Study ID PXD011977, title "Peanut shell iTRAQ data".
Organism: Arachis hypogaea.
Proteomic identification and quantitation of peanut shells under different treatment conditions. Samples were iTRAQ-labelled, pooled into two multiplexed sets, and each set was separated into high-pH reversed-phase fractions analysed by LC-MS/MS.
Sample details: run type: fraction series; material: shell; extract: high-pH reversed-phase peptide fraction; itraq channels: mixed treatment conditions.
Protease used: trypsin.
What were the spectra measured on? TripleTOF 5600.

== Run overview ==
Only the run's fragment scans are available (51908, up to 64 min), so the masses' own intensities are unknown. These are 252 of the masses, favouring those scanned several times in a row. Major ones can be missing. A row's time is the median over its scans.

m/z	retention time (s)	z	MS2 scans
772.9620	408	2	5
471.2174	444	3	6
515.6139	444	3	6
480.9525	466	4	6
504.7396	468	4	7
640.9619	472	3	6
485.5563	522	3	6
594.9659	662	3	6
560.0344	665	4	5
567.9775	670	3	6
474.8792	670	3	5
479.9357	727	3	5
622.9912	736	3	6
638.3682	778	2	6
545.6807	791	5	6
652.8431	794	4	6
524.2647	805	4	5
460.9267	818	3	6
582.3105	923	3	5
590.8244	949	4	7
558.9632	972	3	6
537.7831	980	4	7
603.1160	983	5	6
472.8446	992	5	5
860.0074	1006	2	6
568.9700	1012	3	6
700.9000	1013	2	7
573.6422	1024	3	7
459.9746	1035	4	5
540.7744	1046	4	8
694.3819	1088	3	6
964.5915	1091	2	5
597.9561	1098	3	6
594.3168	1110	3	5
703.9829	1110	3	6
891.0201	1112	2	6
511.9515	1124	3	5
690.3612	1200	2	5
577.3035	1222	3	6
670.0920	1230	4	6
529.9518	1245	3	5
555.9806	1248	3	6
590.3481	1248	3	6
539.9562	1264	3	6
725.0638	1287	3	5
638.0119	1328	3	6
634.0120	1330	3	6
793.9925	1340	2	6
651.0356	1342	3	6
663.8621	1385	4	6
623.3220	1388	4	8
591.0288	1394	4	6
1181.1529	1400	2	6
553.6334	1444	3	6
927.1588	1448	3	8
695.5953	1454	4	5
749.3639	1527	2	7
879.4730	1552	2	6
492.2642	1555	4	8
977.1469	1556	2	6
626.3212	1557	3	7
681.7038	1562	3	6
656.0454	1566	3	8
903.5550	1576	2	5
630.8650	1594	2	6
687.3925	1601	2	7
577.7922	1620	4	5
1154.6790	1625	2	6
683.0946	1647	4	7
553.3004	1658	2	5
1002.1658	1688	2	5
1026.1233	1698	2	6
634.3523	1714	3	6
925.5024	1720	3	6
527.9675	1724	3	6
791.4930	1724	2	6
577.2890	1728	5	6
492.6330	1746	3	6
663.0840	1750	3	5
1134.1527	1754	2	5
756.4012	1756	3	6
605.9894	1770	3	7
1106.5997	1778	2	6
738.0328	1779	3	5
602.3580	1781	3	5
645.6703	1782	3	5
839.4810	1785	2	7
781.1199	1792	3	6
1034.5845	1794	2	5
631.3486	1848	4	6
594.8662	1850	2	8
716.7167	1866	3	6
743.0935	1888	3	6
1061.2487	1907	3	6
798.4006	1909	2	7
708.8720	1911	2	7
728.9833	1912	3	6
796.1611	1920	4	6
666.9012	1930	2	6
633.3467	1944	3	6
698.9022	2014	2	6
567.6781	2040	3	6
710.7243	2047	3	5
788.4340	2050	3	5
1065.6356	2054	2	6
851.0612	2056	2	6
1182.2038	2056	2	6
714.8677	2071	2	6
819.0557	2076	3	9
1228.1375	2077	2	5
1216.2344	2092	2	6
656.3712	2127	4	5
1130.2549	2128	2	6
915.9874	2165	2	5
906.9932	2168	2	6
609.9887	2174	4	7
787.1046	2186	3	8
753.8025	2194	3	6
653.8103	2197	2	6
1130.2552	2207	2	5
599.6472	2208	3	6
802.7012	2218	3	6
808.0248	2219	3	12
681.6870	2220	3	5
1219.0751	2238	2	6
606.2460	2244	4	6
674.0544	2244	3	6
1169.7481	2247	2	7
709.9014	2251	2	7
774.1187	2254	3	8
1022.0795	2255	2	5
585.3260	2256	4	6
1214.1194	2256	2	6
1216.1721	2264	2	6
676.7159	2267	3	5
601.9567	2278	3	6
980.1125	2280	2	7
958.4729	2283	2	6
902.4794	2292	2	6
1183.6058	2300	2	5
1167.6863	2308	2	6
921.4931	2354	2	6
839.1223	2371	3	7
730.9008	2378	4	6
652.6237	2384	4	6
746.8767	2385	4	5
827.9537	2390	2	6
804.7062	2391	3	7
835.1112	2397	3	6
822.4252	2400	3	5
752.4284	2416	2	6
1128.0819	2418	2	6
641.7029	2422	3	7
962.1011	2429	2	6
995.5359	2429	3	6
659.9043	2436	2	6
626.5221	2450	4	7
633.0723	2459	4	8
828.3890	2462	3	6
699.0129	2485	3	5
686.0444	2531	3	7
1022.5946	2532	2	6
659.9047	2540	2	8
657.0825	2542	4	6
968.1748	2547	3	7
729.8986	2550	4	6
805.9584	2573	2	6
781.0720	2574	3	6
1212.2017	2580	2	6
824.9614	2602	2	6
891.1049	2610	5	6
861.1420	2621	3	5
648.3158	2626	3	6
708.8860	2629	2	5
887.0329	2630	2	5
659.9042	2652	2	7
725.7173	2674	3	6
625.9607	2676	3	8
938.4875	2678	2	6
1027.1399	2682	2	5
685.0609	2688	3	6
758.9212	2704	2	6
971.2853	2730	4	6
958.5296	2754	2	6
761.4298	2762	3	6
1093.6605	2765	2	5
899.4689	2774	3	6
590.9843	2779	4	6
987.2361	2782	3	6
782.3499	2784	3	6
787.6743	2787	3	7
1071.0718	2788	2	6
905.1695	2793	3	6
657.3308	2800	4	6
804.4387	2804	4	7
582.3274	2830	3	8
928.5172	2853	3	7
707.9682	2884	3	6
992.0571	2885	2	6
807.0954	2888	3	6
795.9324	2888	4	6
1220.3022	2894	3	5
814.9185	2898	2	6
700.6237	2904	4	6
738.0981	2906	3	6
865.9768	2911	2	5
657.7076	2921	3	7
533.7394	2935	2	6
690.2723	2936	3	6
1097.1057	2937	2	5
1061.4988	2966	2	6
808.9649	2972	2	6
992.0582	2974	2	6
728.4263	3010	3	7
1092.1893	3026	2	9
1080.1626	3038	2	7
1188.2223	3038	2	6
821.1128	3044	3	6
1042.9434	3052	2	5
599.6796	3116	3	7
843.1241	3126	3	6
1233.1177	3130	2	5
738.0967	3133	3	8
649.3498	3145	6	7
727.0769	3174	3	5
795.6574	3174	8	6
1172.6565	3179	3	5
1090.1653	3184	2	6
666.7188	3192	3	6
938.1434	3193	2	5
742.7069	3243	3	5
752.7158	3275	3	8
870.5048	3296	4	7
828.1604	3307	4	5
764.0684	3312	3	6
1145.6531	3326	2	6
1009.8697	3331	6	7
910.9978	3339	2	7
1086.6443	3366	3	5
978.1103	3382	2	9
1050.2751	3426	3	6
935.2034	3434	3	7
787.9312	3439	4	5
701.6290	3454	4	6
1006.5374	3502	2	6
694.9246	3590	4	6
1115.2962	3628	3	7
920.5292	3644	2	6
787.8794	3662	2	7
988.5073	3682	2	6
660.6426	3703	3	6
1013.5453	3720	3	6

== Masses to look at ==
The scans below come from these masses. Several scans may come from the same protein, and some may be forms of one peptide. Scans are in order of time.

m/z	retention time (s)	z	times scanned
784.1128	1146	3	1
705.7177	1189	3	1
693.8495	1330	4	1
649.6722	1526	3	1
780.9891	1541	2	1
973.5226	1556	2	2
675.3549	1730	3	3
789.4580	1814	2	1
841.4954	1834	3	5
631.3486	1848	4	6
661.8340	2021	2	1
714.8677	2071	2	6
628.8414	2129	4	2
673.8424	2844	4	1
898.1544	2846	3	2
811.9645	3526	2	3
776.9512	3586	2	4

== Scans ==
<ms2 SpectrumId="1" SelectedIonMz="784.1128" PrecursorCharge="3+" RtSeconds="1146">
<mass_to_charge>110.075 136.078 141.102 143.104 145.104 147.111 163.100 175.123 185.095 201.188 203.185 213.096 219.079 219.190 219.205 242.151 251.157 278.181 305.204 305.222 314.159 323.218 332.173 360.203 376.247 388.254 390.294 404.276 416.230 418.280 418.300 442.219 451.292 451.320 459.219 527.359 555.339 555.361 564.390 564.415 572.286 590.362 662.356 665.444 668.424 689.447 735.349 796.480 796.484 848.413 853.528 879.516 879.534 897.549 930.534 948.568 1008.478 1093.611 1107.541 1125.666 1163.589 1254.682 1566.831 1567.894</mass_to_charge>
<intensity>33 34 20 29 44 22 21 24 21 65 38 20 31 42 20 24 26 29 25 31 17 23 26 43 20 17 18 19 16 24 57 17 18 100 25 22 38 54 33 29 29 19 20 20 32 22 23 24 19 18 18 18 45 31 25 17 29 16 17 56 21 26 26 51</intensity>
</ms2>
Ions assigned: y1 +K(+304.21) = 451.320, y3 +TI = 665.444, b1 +(+304.21)-I = 418.300, b2 +H = 555.361, b2 2+ = 278.181, b4 +LQ = 796.484, b5 +T = 897.549, b7 +LD = 1125.666, b8 +E = 1254.682, b5-H2O = 879.534, b9-H2O 2+ = 662.356, a1 = 390.294, a2 = 527.359
Putative IDs:
1) (+304.21)-IHLQTLDESTENTIK(+304.21) (prob. 0.99)
Protein: Endoplasmic reticulum vesicle transporter C-terminal domain-containing protein (Ahy_A07g030993, A0A445C2I0)

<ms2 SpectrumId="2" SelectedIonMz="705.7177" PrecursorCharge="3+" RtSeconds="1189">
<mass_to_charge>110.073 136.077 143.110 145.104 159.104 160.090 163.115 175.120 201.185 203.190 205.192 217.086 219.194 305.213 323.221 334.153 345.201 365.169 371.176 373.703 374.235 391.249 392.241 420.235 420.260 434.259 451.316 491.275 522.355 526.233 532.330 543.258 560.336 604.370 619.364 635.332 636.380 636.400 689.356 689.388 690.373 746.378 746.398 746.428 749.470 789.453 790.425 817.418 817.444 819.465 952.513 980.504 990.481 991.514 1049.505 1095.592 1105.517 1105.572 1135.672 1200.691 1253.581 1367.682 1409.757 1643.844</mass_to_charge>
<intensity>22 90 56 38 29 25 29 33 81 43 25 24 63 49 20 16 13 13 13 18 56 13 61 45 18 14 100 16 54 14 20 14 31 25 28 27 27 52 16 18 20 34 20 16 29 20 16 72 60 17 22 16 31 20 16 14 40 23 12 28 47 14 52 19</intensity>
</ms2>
Ions assigned: y1 +K(+304.21) = 451.316, y2 +A = 522.355, y3 +N = 636.400, y4 +L = 749.470, y8 = 1135.672, b1 +(+304.21)-S = 392.241, b3 +PA = 560.336, b4 +E = 689.388, b5 +G = 746.398, b6 +A = 817.444, b7 +Y = 980.504, b10 +SEG = 1253.581, y3-NH3 = 619.364, y11-NH3 = 1409.757, b8-H2O = 1049.505, a3 = 532.330, imm Y = 136.077, whole tag = 305.213
Putative IDs:
1) (+304.21)-SPAEGAYSEGLLNAK(+304.21) (prob. 0.99)
Protein: Rieske domain-containing protein (Ahy_B05g078821, A0A444Z865)

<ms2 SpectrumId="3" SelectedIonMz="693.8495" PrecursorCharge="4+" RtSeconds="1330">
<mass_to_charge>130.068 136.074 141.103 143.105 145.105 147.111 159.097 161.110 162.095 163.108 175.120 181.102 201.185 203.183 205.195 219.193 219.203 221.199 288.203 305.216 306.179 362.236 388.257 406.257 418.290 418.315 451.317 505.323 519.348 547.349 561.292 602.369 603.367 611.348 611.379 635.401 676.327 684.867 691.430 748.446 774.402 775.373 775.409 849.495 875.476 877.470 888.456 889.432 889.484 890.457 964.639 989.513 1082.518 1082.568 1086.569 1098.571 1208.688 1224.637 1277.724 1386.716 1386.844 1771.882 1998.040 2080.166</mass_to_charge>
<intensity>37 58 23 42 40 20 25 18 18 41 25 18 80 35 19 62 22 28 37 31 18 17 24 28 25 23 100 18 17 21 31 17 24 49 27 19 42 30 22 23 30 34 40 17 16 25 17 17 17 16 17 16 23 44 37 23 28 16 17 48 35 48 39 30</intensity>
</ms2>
Ions assigned: y1 +K(+304.21) = 451.317, y2 +C(+57.02) = 611.348, y2 2+ = 306.179, y3 +Y = 774.402, y4 +D = 889.432, b1 +(+304.21)-I = 418.290, b3 +K(+304.21)N = 964.639, b4 2+ +E = 547.349, b5 +D = 1208.688, b6 2+ +C(+57.02) = 684.867, imm Y = 136.074
Putative IDs:
1) (+304.21)-IK(+304.21)NEDC(+57.02)WTDLDYC(+57.02)K(+304.21) (prob. 0.99)
Protein: NAD-dependent epimerase/dehydratase domain-containing protein (Ahy_A01g004331, A0A445EVS5)

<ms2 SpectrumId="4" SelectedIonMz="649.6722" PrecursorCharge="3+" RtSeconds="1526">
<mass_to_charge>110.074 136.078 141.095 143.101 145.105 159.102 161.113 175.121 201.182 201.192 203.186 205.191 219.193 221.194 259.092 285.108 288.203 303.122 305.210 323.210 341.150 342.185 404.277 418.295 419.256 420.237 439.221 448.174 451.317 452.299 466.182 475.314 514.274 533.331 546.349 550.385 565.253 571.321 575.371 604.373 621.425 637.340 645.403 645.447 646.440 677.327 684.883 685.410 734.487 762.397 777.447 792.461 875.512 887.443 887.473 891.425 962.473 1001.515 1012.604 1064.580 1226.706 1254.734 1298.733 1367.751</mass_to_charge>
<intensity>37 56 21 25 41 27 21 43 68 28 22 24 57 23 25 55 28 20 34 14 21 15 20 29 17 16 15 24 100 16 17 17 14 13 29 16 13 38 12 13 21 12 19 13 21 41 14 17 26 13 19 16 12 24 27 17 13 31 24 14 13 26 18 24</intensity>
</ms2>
Ions assigned: y1 +R = 175.121, b1 +(+304.21)-N = 419.256, b4 +DDL = 762.397, b5 +E = 891.425, b6 +A = 962.473
Putative IDs:
1) (+304.21)-NDDLEAVLQSTPPSR via the M+1 peak (prob. 0.20)
2) (+304.21)-NDDLEAVLQ(+0.98)STPPSR (prob. 0.05)
3) anything else (prob. 0.75)
Protein: Uncharacterized protein (Ahy_B09g094581, A0A444XBV6), if the peptide is right

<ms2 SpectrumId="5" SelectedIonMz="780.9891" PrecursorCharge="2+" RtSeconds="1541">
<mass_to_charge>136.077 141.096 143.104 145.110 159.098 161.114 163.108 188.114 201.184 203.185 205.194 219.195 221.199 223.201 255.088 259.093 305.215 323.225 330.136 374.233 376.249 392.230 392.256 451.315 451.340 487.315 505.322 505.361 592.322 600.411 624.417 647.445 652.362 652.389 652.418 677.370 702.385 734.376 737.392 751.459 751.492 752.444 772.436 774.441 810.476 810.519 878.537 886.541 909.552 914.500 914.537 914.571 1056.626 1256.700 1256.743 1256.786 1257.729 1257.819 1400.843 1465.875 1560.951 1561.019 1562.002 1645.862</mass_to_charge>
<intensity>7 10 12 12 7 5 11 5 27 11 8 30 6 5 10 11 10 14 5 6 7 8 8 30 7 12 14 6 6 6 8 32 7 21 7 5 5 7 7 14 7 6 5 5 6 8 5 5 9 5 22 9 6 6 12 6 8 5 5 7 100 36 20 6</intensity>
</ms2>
Ions assigned: y1 +K(+304.21) = 451.315, y3 +PV = 647.445, y4 +Y = 810.519, y5 +V = 909.552, y6 +F = 1056.626, b2 +(+304.21)-SL = 505.322, b3 +F = 652.389, b4 +V = 751.459, b5 +Y = 914.537, b2-H2O = 487.315, parent = 1560.951, imm Y = 136.077
Putative IDs:
1) (+304.21)-SLFVYPVK(+304.21) (prob. 0.95)
Protein: Rieske domain-containing protein (Ahy_B05g078821, A0A444Z865)

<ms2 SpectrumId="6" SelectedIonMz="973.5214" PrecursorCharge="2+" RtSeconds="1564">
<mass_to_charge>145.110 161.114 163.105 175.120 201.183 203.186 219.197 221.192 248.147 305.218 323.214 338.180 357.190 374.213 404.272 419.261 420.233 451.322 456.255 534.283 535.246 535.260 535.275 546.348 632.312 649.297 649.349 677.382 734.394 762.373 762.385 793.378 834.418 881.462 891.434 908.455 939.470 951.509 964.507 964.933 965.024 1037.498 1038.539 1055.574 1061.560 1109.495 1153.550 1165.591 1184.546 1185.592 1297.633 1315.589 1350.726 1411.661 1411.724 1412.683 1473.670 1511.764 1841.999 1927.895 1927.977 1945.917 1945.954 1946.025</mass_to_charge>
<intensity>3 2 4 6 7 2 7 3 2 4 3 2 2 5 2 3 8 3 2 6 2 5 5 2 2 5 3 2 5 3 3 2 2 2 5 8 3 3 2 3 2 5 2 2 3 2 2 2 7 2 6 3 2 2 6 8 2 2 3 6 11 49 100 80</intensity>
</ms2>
Ions assigned: y1 +R = 175.120, y4 +PPS = 456.255, y10 = 1055.574, y12 2+ +LE = 649.349, b1 +(+304.21)-N = 419.261, b2 +D = 534.283, b3 +D = 649.297, b4 +L = 762.385, b5 +E = 891.434, b7 +AV = 1061.560, y10-NH3 = 1038.539, a4 = 734.394, parent-H2O 2+ = 964.507
Putative IDs:
1) (+304.21)-NDDLEAVLQSTPPSR (prob. 0.90)
Protein: Uncharacterized protein (Ahy_B09g094581, A0A444XBV6)

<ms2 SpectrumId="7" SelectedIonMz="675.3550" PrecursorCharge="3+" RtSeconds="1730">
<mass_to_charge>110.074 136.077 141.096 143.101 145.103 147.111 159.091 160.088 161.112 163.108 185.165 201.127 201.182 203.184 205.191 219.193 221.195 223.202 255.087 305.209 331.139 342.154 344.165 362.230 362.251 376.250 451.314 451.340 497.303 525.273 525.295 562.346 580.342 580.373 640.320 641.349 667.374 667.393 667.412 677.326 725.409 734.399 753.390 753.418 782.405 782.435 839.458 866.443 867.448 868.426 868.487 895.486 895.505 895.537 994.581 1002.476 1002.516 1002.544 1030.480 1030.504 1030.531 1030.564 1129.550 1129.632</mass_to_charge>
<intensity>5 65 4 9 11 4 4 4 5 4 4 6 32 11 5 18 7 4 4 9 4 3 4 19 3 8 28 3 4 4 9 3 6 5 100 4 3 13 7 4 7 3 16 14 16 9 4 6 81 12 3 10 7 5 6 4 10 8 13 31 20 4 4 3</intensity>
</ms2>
Ions assigned: y1 +K(+304.21) = 451.314, y3 +SE = 667.393, y4 +D = 782.405, y5 +L = 895.505, y6 +V = 994.581, b1 +(+304.21)-G = 362.230, b2 +Y = 525.295, b3 +D = 640.320, b4 +I = 753.418, b5 +N = 867.448, b6 +Y = 1030.504, y2-H2O = 562.346, a2 = 497.303, a4 = 725.409, a5 = 839.458, a6 = 1002.516, imm Y = 136.077, whole tag = 305.209
Putative IDs:
1) (+304.21)-GYDINYVLDSEK(+304.21) (prob. 0.99)
Protein: Aldose 1-epimerase (Ahy_B04g073294, A0A444ZQ48)

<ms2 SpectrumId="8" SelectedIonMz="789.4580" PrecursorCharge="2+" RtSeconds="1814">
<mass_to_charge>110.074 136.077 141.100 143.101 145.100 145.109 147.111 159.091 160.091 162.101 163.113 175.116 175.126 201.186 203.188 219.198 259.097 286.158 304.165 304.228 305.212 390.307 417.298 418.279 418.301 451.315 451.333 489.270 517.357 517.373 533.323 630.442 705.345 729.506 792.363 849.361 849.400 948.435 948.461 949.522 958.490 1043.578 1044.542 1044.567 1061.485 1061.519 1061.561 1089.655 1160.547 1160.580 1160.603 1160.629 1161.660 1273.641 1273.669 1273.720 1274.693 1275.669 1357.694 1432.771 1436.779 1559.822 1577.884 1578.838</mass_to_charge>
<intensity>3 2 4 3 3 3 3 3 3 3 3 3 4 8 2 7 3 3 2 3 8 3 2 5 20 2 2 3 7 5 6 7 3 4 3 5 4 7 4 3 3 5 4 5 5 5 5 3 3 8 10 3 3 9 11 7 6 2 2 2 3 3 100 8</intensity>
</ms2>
Ions assigned: y1 +R = 175.116, y5 = 705.345, y6 +S = 792.363, y7 +G = 849.400, y8 +V = 948.461, y9 +L = 1061.519, y10 +V = 1160.603, b1 +(+304.21)-L = 418.301, b2 +V = 517.373, b3 +L = 630.442, b4 +V = 729.506, b8 = 1089.655, a1 = 390.307, imm W = 159.091, whole tag = 305.212
Putative IDs:
1) (+304.21)-LVLVGSSEWQR (prob. 0.99)
Protein: histidine--tRNA ligase (Ahy_A06g028622, A0A445CRH2)

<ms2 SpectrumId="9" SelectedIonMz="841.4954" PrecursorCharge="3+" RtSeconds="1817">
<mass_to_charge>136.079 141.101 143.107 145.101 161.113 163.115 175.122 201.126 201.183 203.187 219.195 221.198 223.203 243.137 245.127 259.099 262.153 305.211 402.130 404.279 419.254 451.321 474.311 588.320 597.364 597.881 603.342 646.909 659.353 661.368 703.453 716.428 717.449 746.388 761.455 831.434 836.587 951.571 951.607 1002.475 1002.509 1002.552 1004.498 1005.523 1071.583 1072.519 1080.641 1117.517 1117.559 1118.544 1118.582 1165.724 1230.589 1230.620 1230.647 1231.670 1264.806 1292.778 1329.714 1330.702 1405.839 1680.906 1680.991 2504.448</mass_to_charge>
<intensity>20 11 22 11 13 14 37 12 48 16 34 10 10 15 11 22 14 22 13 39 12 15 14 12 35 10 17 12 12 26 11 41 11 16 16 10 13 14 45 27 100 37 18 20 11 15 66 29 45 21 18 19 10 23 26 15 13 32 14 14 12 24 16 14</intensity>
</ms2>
Ions assigned: y1 +R = 175.122, y2 +S = 262.153, y4 +LV = 474.311, y5 +E = 603.342, y6 +I = 716.428, y9 +GND = 1002.509, y10 +D = 1117.559, y11 +L = 1230.620, y12 +V = 1329.714, b1 +(+304.21)-V = 404.279, b2 +K(+304.21) = 836.587, b3 +D = 951.607, b4 +E = 1080.641, b5 2+ +L = 597.364, b6 +V = 1292.778, b6 2+ = 646.909, b7 2+ +L = 703.453, y2-NH3 = 245.127, a6 = 1264.806, whole tag = 305.211
Putative IDs:
1) (+304.21)-VK(+304.21)DELVLDGNDIELVSR (prob. 0.99)
Protein: Large ribosomal subunit protein uL6 alpha-beta domain-containing protein (Ahy_A04g020925, A0A445DIT9)

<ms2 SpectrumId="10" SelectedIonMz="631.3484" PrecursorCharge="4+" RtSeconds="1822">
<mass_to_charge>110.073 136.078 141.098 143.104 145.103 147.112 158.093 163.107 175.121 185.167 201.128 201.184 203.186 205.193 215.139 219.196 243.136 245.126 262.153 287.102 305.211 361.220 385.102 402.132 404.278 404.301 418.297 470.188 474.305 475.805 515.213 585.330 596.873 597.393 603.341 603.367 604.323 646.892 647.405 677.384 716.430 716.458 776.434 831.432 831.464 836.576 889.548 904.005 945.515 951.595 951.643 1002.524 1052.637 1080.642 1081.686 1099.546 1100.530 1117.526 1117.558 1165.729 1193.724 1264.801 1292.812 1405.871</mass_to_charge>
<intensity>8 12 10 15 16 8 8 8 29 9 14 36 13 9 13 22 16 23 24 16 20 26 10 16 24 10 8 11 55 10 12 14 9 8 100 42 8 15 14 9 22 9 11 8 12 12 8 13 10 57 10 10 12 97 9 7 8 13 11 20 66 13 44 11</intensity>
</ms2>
Same neutral mass as scan 9, at another charge and at about the same time. The peaks in common include scan 9's b4, y1, y2, y4, y5, y6, y9 and y10.
Ions assigned: y1 +R = 175.121, y2 +S = 262.153, y3 +V = 361.220, y4 +L = 474.305, y5 +E = 603.341, y6 +I = 716.430, y7 +D = 831.464, y8 +N = 945.515, y9 +G = 1002.524, y10 +D = 1117.558, b1 +(+304.21)-V = 404.278, b2 +K(+304.21) = 836.576, b3 +D = 951.595, b4 +E = 1080.642, b5 +L = 1193.724, b6 +V = 1292.812, b7 +L = 1405.871, b11 2+ = 904.005, y1-NH3 = 158.093, y2-NH3 = 245.126, y5-H2O = 585.330, y10-H2O = 1099.546, y10-NH3 = 1100.530, int. EL-CO = 215.139, int. EL = 243.136, whole tag = 305.211
Putative IDs:
1) (+304.21)-VK(+304.21)DELVLDGNDIELVSR (prob. 0.99)
Protein: Large ribosomal subunit protein uL6 alpha-beta domain-containing protein (Ahy_A04g020925, A0A445DIT9)

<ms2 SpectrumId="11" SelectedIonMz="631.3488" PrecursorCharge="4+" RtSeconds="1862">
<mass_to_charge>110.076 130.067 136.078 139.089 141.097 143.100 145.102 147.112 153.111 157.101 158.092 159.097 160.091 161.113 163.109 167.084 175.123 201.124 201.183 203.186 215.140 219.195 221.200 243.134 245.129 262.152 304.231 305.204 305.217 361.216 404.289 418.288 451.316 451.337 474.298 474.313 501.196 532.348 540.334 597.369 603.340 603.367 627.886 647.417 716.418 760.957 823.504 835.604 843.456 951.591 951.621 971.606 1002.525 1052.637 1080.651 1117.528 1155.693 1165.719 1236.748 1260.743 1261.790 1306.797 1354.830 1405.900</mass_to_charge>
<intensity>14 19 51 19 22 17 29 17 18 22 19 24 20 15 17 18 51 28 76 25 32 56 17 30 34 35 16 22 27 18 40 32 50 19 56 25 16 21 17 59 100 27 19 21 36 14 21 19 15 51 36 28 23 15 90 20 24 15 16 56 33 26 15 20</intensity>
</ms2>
Ions assigned: y2 +SR = 262.152, y3 +V = 361.216, y4 +L = 474.298, y5 +E = 603.340, y6 +I = 716.418, y9 +GND = 1002.525, y10 +D = 1117.528, b1 +(+304.21)-V = 404.289, b3 +K(+304.21)D = 951.621, b4 +E = 1080.651, b5 2+ +L = 597.369, b6 +I = 1306.797, b7 +V = 1405.900, b8 2+ +D = 760.957, y1-NH3 = 158.092, y2-NH3 = 245.129
Putative IDs:
1) (+304.21)-VK(+304.21)DELIVDGNDIELVSR (prob. 0.99)
Protein: a variant or close relative of Large ribosomal subunit protein uL6 alpha-beta domain-containing protein (Ahy_A04g020925, A0A445DIT9)

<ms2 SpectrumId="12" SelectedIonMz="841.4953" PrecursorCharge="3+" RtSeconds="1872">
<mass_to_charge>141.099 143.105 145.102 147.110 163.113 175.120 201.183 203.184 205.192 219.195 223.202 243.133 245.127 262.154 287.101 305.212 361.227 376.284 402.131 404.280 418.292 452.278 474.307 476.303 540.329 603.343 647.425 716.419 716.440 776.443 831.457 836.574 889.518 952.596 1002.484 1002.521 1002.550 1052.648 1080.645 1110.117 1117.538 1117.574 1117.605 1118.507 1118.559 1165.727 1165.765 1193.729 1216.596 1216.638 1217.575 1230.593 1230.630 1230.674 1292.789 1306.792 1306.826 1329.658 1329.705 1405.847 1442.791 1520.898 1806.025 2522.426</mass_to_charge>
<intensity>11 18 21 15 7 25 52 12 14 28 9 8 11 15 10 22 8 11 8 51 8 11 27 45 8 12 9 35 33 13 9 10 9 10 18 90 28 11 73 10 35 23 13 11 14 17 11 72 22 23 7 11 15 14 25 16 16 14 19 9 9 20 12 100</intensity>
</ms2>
The same precursor as scan 9. Shared peaks include scan 9's y2, y4, y5, y6, y9, y10, y11 and y12.
Ions assigned: y1 +R = 175.120, y2 +S = 262.154, y4 +LV = 474.307, y5 +E = 603.343, y6 +I = 716.440, y7 +D = 831.457, y9 +GN = 1002.521, y10 +D = 1117.538, y11 +L = 1230.630, y12 +V = 1329.705, y13 +L = 1442.791, b1 +(+304.21)-V = 404.280, b2 +K(+304.21) = 836.574, b3 2+ +D = 476.303, b4 +E = 1080.645, b5 +L = 1193.729, b6 +V = 1292.789, b8 +LD = 1520.898, y2-NH3 = 245.127, a1 = 376.284, a4 = 1052.648, parent = 2522.426, int. EL = 243.133, whole tag = 305.212
Putative IDs:
1) (+304.21)-VK(+304.21)DELVLDGNDIELVSR (prob. 0.99)
Protein: Large ribosomal subunit protein uL6 alpha-beta domain-containing protein (Ahy_A04g020925, A0A445DIT9)

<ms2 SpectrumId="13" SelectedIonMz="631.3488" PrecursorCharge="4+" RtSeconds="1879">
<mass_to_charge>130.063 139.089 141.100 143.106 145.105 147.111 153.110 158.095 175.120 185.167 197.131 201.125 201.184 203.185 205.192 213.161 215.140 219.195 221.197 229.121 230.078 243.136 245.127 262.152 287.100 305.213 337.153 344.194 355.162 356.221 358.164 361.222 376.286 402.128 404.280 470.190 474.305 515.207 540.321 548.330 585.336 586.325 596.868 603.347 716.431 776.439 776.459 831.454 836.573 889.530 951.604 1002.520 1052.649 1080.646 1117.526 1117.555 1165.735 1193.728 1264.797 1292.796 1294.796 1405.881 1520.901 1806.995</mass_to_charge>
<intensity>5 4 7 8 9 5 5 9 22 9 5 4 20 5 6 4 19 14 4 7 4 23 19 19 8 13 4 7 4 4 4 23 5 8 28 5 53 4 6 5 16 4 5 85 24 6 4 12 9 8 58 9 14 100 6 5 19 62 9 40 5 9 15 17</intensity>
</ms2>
Same precursor as scan 10. Shared peaks include scan 10's y2, y3, y4, y5, y6, y7, y9 and y10.
Ions assigned: y1 +R = 175.120, y2 +S = 262.152, y3 +V = 361.222, y4 +L = 474.305, y5 +E = 603.347, y6 +I = 716.431, y7 +D = 831.454, y9 +GN = 1002.520, y10 +D = 1117.555, b1 +(+304.21)-V = 404.280, b2 +K(+304.21) = 836.573, b3 +D = 951.604, b4 +E = 1080.646, b5 +L = 1193.728, b6 +V = 1292.796, b7 +L = 1405.881, b8 +D = 1520.901, b11 +GND = 1806.995, y1-NH3 = 158.095, y2-NH3 = 245.127, y3-NH3 = 344.194, y5-H2O = 585.336, y5-NH3 = 586.325, a1 = 376.286, a4 = 1052.649, a5 = 1165.735, a6 = 1264.797, int. LV = 213.161, int. ND = 230.078, int. DGN = 287.100, int. DGND = 402.128, int. K(+304.21)D = 548.330, whole tag = 305.213
Putative IDs:
1) (+304.21)-VK(+304.21)DELVLDGNDIELVSR (prob. 0.99)
Protein: Large ribosomal subunit protein uL6 alpha-beta domain-containing protein (Ahy_A04g020925, A0A445DIT9)

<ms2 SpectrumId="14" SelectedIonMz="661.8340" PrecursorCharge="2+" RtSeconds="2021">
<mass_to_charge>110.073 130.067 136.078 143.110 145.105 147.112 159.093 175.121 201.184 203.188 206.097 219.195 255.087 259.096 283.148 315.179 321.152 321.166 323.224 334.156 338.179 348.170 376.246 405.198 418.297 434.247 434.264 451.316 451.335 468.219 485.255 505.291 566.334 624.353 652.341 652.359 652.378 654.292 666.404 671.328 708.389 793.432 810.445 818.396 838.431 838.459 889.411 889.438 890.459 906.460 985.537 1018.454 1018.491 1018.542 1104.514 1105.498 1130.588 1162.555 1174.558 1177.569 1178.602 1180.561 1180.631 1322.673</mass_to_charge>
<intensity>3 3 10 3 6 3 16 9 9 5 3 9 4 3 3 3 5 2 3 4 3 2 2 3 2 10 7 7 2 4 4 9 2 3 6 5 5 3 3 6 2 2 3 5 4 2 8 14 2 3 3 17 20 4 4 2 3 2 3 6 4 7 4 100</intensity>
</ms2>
Ions assigned: y1 +R = 175.121, y2 +Y = 338.179, y3 +F = 485.255, y4 +W = 671.328, y5 +F = 818.396, y6 +A = 889.438, b1 +(+304.21)-E = 434.264, b2 +A = 505.291, b3 +F = 652.359, b4 +W = 838.431, y2-NH3 = 321.152, y3-NH3 = 468.219, y4-NH3 = 654.292, a4 = 810.445, parent = 1322.673, imm Y = 136.078, imm W = 159.093
Putative IDs:
1) (+304.21)-EAFWFYR (prob. 0.99)
Protein: 2-methyl-6-phytylbenzoquinone methyltranferase 2 (mpbqmt-2, G3F837)

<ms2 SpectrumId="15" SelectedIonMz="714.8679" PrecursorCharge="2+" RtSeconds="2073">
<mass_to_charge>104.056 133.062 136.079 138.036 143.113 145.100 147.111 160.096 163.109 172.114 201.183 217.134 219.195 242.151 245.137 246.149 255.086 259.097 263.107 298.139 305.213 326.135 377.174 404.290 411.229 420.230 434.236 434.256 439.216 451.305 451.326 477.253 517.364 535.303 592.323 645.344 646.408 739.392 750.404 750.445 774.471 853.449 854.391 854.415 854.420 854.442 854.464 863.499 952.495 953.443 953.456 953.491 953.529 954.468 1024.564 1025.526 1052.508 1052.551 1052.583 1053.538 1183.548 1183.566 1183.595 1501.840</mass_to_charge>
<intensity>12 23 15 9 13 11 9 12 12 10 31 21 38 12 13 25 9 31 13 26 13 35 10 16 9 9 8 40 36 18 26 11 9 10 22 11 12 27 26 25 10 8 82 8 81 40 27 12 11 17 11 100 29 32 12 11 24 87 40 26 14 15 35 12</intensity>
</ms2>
Ions assigned: y1 +N = 133.062, y2 +I = 246.149, b1 +(+304.21)-E = 434.256, b2 +T = 535.303, b3 +G = 592.323, b4 +F = 739.392, b5 +D = 854.420, b6 +V = 953.491, b7 +V = 1052.551, b8 +M = 1183.595, a7 = 1024.564, whole tag = 305.213
Putative IDs:
1) (+304.21)-ETGFDVVMIN (prob. 0.99)
Protein: NAD-dependent epimerase/dehydratase domain-containing protein (Ahy_A01g004331, A0A445EVS5)

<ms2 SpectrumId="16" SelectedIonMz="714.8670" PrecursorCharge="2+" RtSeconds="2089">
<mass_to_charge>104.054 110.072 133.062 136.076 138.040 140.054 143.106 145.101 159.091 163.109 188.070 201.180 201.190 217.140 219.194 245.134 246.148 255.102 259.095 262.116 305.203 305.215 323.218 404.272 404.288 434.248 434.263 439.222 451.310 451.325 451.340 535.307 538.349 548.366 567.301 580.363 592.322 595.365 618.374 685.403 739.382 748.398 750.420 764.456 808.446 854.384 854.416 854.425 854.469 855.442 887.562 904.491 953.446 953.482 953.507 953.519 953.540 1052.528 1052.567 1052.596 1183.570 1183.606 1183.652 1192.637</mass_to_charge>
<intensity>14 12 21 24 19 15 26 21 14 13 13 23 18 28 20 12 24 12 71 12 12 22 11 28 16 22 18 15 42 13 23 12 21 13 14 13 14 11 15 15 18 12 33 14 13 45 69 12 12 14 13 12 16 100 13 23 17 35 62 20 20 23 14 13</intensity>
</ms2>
Same precursor as scan 15 and at about the same time. The peaks in common include that scan's b3, b4, b5, b6, b7, b8, y1 and y2.
Ions assigned: y1 +N = 133.062, y2 +I = 246.148, b1 +(+304.21)-E = 434.263, b2 +T = 535.307, b3 +G = 592.322, b4 +F = 739.382, b5 +D = 854.416, b6 +V = 953.482, b7 +V = 1052.567, b8 +M = 1183.606, imm M = 104.054, whole tag = 305.215
Putative IDs:
1) (+304.21)-ETGFDVVMIN (prob. 0.99)
Protein: NAD-dependent epimerase/dehydratase domain-containing protein (Ahy_A01g004331, A0A445EVS5)

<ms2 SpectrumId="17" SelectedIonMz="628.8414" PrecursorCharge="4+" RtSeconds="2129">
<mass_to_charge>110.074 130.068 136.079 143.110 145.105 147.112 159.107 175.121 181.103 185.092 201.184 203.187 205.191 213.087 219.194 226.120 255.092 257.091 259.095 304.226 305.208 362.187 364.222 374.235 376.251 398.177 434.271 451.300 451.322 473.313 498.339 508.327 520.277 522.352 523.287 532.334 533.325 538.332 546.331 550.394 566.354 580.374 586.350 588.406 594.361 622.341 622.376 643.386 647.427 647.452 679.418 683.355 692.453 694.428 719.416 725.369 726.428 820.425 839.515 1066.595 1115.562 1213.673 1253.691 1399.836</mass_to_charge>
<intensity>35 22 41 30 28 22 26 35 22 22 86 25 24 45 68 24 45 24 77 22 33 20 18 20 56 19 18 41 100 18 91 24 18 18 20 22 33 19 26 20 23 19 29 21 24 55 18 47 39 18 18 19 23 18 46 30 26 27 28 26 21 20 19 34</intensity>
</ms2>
Ions assigned: no ion series assigned
Putative IDs: none found

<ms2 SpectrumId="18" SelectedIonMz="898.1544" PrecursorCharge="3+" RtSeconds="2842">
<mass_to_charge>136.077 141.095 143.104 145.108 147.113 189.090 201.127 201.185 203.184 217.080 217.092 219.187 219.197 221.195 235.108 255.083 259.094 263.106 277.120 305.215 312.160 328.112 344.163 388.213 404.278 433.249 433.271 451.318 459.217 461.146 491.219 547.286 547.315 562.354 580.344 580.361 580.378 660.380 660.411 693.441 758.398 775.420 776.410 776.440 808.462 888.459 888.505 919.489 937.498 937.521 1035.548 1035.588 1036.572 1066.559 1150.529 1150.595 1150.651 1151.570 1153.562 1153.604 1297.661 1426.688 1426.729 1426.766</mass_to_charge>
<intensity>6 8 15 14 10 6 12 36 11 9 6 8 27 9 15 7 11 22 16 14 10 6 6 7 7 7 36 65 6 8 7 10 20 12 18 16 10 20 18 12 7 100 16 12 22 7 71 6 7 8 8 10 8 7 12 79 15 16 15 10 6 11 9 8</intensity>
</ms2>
Ions assigned: y1 +K(+304.21) = 451.318, y2 +E = 580.361, y3 +L = 693.441, y4 +D = 808.462, y5 +E = 937.521, y6 +E = 1066.559, y7 +S = 1153.604, b1 +(+304.21)-Q = 433.271, b2 +N = 547.315, b3 +I = 660.411, b4 +D = 775.420, b5 +I = 888.505, b6 +F = 1035.588, b7 +D = 1150.595, b8 +F = 1297.661, b9 +E = 1426.729, y2-H2O = 562.354, y5-H2O = 919.489, b4-NH3 = 758.398, int. SE = 217.080, int. EE = 259.094, int. FE = 277.120, whole tag = 305.215
Putative IDs:
1) (+304.21)-QNIDIFDFELSEEDLEK(+304.21) (prob. 0.99)
Protein: NADP-dependent oxidoreductase domain-containing protein (Ahy_A05g022678, A0A445D194)

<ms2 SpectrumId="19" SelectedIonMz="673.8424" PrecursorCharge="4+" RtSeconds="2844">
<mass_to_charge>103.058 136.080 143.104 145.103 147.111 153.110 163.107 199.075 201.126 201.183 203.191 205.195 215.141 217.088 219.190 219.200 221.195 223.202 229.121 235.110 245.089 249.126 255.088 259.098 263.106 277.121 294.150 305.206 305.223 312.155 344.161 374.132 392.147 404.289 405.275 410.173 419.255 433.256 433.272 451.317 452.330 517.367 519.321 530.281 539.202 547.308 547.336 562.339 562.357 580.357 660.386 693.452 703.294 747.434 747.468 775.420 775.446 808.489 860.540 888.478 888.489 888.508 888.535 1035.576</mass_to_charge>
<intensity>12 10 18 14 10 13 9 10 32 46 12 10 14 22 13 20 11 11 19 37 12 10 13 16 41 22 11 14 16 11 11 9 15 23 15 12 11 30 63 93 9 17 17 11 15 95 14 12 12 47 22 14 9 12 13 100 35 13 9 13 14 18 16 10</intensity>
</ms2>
Same neutral mass as scan 18, in a different charge state and at about the same time. Shared peaks include scan 18's b1, b2, b4, b5, b6, y1, y2 and y3.
Ions assigned: y1 +K(+304.21) = 451.317, y2 +E = 580.357, y3 +L = 693.452, b1 +(+304.21)-Q = 433.272, b2 +N = 547.308, b3 +I = 660.386, b4 +D = 775.420, b5 +I = 888.508, b6 +F = 1035.576, y2-H2O = 562.357, b2-NH3 = 530.281, a1 = 405.275, a2 = 519.321, a4 = 747.434, int. DFE-H2O = 374.132, int. DFE = 392.147, int. FDF = 410.173
Putative IDs:
1) (+304.21)-QNIDIFDFELSEEDLEK(+304.21) (prob. 0.99)
Protein: NADP-dependent oxidoreductase domain-containing protein (Ahy_A05g022678, A0A445D194)

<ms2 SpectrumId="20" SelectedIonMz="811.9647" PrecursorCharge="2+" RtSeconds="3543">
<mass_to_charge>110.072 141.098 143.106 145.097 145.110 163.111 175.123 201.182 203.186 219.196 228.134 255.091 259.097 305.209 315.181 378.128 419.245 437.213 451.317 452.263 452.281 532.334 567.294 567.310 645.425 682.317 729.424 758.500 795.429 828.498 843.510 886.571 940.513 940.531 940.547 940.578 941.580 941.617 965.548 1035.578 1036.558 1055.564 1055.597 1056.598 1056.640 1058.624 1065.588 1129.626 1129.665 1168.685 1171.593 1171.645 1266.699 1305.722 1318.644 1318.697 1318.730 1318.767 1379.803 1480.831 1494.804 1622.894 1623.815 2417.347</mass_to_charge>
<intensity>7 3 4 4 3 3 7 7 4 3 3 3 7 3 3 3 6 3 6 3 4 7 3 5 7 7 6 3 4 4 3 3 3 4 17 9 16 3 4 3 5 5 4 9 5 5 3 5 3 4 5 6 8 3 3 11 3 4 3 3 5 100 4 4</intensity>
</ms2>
Ions assigned: y7 = 729.424, y8 +V = 828.498, y9 +L = 941.580, y10 +D = 1056.598, y11 +D = 1171.645, b1 +(+304.21)-F = 452.281, b2 +D = 567.310, b4 +DL = 795.429, b7 +VAA = 1036.558
Putative IDs:
1) (+304.21)-FDDLVAAIEAVR (prob. 0.90)
Protein: Thioredoxin domain-containing protein (Ahy_A04g018021, A0A445DCK7)
Probable second peptide in the scan: (+304.21)-NLILQGDAHIDPNVLQLTR, charge 3, m/z 812.12; its peaks: b3 = 645.425, y7 = 843.510, b5 = 886.571, b7 = 1058.624, b10 = 1379.803

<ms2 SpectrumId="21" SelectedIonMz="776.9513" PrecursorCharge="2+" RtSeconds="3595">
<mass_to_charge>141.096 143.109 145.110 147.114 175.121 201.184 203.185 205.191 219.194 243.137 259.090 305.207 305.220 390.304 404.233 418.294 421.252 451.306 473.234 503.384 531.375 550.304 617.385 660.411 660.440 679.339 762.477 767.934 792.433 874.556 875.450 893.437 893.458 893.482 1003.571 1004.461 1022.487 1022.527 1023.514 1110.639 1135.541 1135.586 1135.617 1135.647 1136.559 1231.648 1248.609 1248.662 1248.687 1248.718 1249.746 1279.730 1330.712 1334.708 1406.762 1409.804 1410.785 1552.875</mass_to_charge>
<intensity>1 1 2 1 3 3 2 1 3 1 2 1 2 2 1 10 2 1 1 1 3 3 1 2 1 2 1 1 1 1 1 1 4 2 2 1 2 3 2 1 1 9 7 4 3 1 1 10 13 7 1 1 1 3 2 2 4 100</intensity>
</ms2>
Ions assigned: y1 +R = 175.121, y3 +FV = 421.252, y4 +E = 550.304, y5 +E = 679.339, y6 +L = 792.433, y7 +T = 893.482, y8 +E = 1022.527, y9 +L = 1135.586, b1 +(+304.21)-L = 418.294, b2 +L = 531.375, b3 +E = 660.411, b5 +TL = 874.556, b8 +EEF = 1279.730, y3-NH3 = 404.233, y7-H2O = 875.450, a1 = 390.304, a2 = 503.384, parent-H2O 2+ = 767.934
Putative IDs:
1) (+304.21)-LLETLEEFVR (prob. 0.99)
Protein: L-ascorbate peroxidase (Ahy_A08g040890, A0A445C0Z0)

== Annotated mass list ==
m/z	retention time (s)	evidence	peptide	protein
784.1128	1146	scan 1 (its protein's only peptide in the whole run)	(+304.21)-IHLQTLDESTENTIK(+304.21)	Endoplasmic reticulum vesicle transporter C-terminal domain-containing protein (A0A445C2I0) (rests on one peptide)
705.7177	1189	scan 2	(+304.21)-SPAEGAYSEGLLNAK(+304.21)	Rieske domain-containing protein (A0A444Z865)
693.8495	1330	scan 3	(+304.21)-IK(+304.21)NEDC(+57.02)WTDLDYC(+57.02)K(+304.21)	NAD-dependent epimerase/dehydratase domain-containing protein (A0A445EVS5)
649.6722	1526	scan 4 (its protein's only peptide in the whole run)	(+304.21)-NDDLEAVLQSTPPSR via the M+1 peak (only a guess)	Uncharacterized protein (A0A444XBV6), if the peptide is right (rests on one peptide)
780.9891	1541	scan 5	(+304.21)-SLFVYPVK(+304.21)	Rieske domain-containing protein (A0A444Z865)
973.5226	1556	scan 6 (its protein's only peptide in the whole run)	(+304.21)-NDDLEAVLQSTPPSR	Uncharacterized protein (A0A444XBV6) (rests on one peptide)
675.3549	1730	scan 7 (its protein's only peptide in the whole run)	(+304.21)-GYDINYVLDSEK(+304.21)	Aldose 1-epimerase (A0A444ZQ48) (rests on one peptide)
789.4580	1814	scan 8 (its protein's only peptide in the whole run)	(+304.21)-LVLVGSSEWQR	histidine--tRNA ligase (A0A445CRH2) (rests on one peptide)
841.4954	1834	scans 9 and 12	(+304.21)-VK(+304.21)DELVLDGNDIELVSR	Large ribosomal subunit protein uL6 alpha-beta domain-containing protein (A0A445DIT9)
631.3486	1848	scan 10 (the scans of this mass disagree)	(+304.21)-VK(+304.21)DELVLDGNDIELVSR	Large ribosomal subunit protein uL6 alpha-beta domain-containing protein (A0A445DIT9)
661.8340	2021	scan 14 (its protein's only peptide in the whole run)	(+304.21)-EAFWFYR	mpbqmt-2 (rests on one peptide)
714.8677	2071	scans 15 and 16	(+304.21)-ETGFDVVMIN	NAD-dependent epimerase/dehydratase domain-containing protein (A0A445EVS5)
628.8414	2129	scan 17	no label	-
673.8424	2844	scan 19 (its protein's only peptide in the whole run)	(+304.21)-QNIDIFDFELSEEDLEK(+304.21)	NADP-dependent oxidoreductase domain-containing protein (A0A445D194) (rests on one peptide)
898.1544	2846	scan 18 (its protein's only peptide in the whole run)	(+304.21)-QNIDIFDFELSEEDLEK(+304.21)	NADP-dependent oxidoreductase domain-containing protein (A0A445D194) (rests on one peptide)
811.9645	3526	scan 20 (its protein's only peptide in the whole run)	(+304.21)-FDDLVAAIEAVR	Thioredoxin domain-containing protein (A0A445DCK7) (rests on one peptide)
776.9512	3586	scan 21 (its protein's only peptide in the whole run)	(+304.21)-LLETLEEFVR	L-ascorbate peroxidase (A0A445C0Z0) (rests on one peptide)

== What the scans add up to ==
- Scans 2 and 5: 2 peptides of Rieske domain-containing protein (Ahy_B05g078821, A0A444Z865). These scans cover residues 118-132 and 211-218 of its 321 residues.
- Scans 3, 15 and 16: 2 peptides of NAD-dependent epimerase/dehydratase domain-containing protein (Ahy_A01g004331, A0A445EVS5). These scans cover residues 140-153 and 176-185 of its 319 residues.
- Scans 9, 10, 11, 12 and 13: 2 peptides of Large ribosomal subunit protein uL6 alpha-beta domain-containing protein (Ahy_A04g020925, A0A445DIT9) or of its close relatives.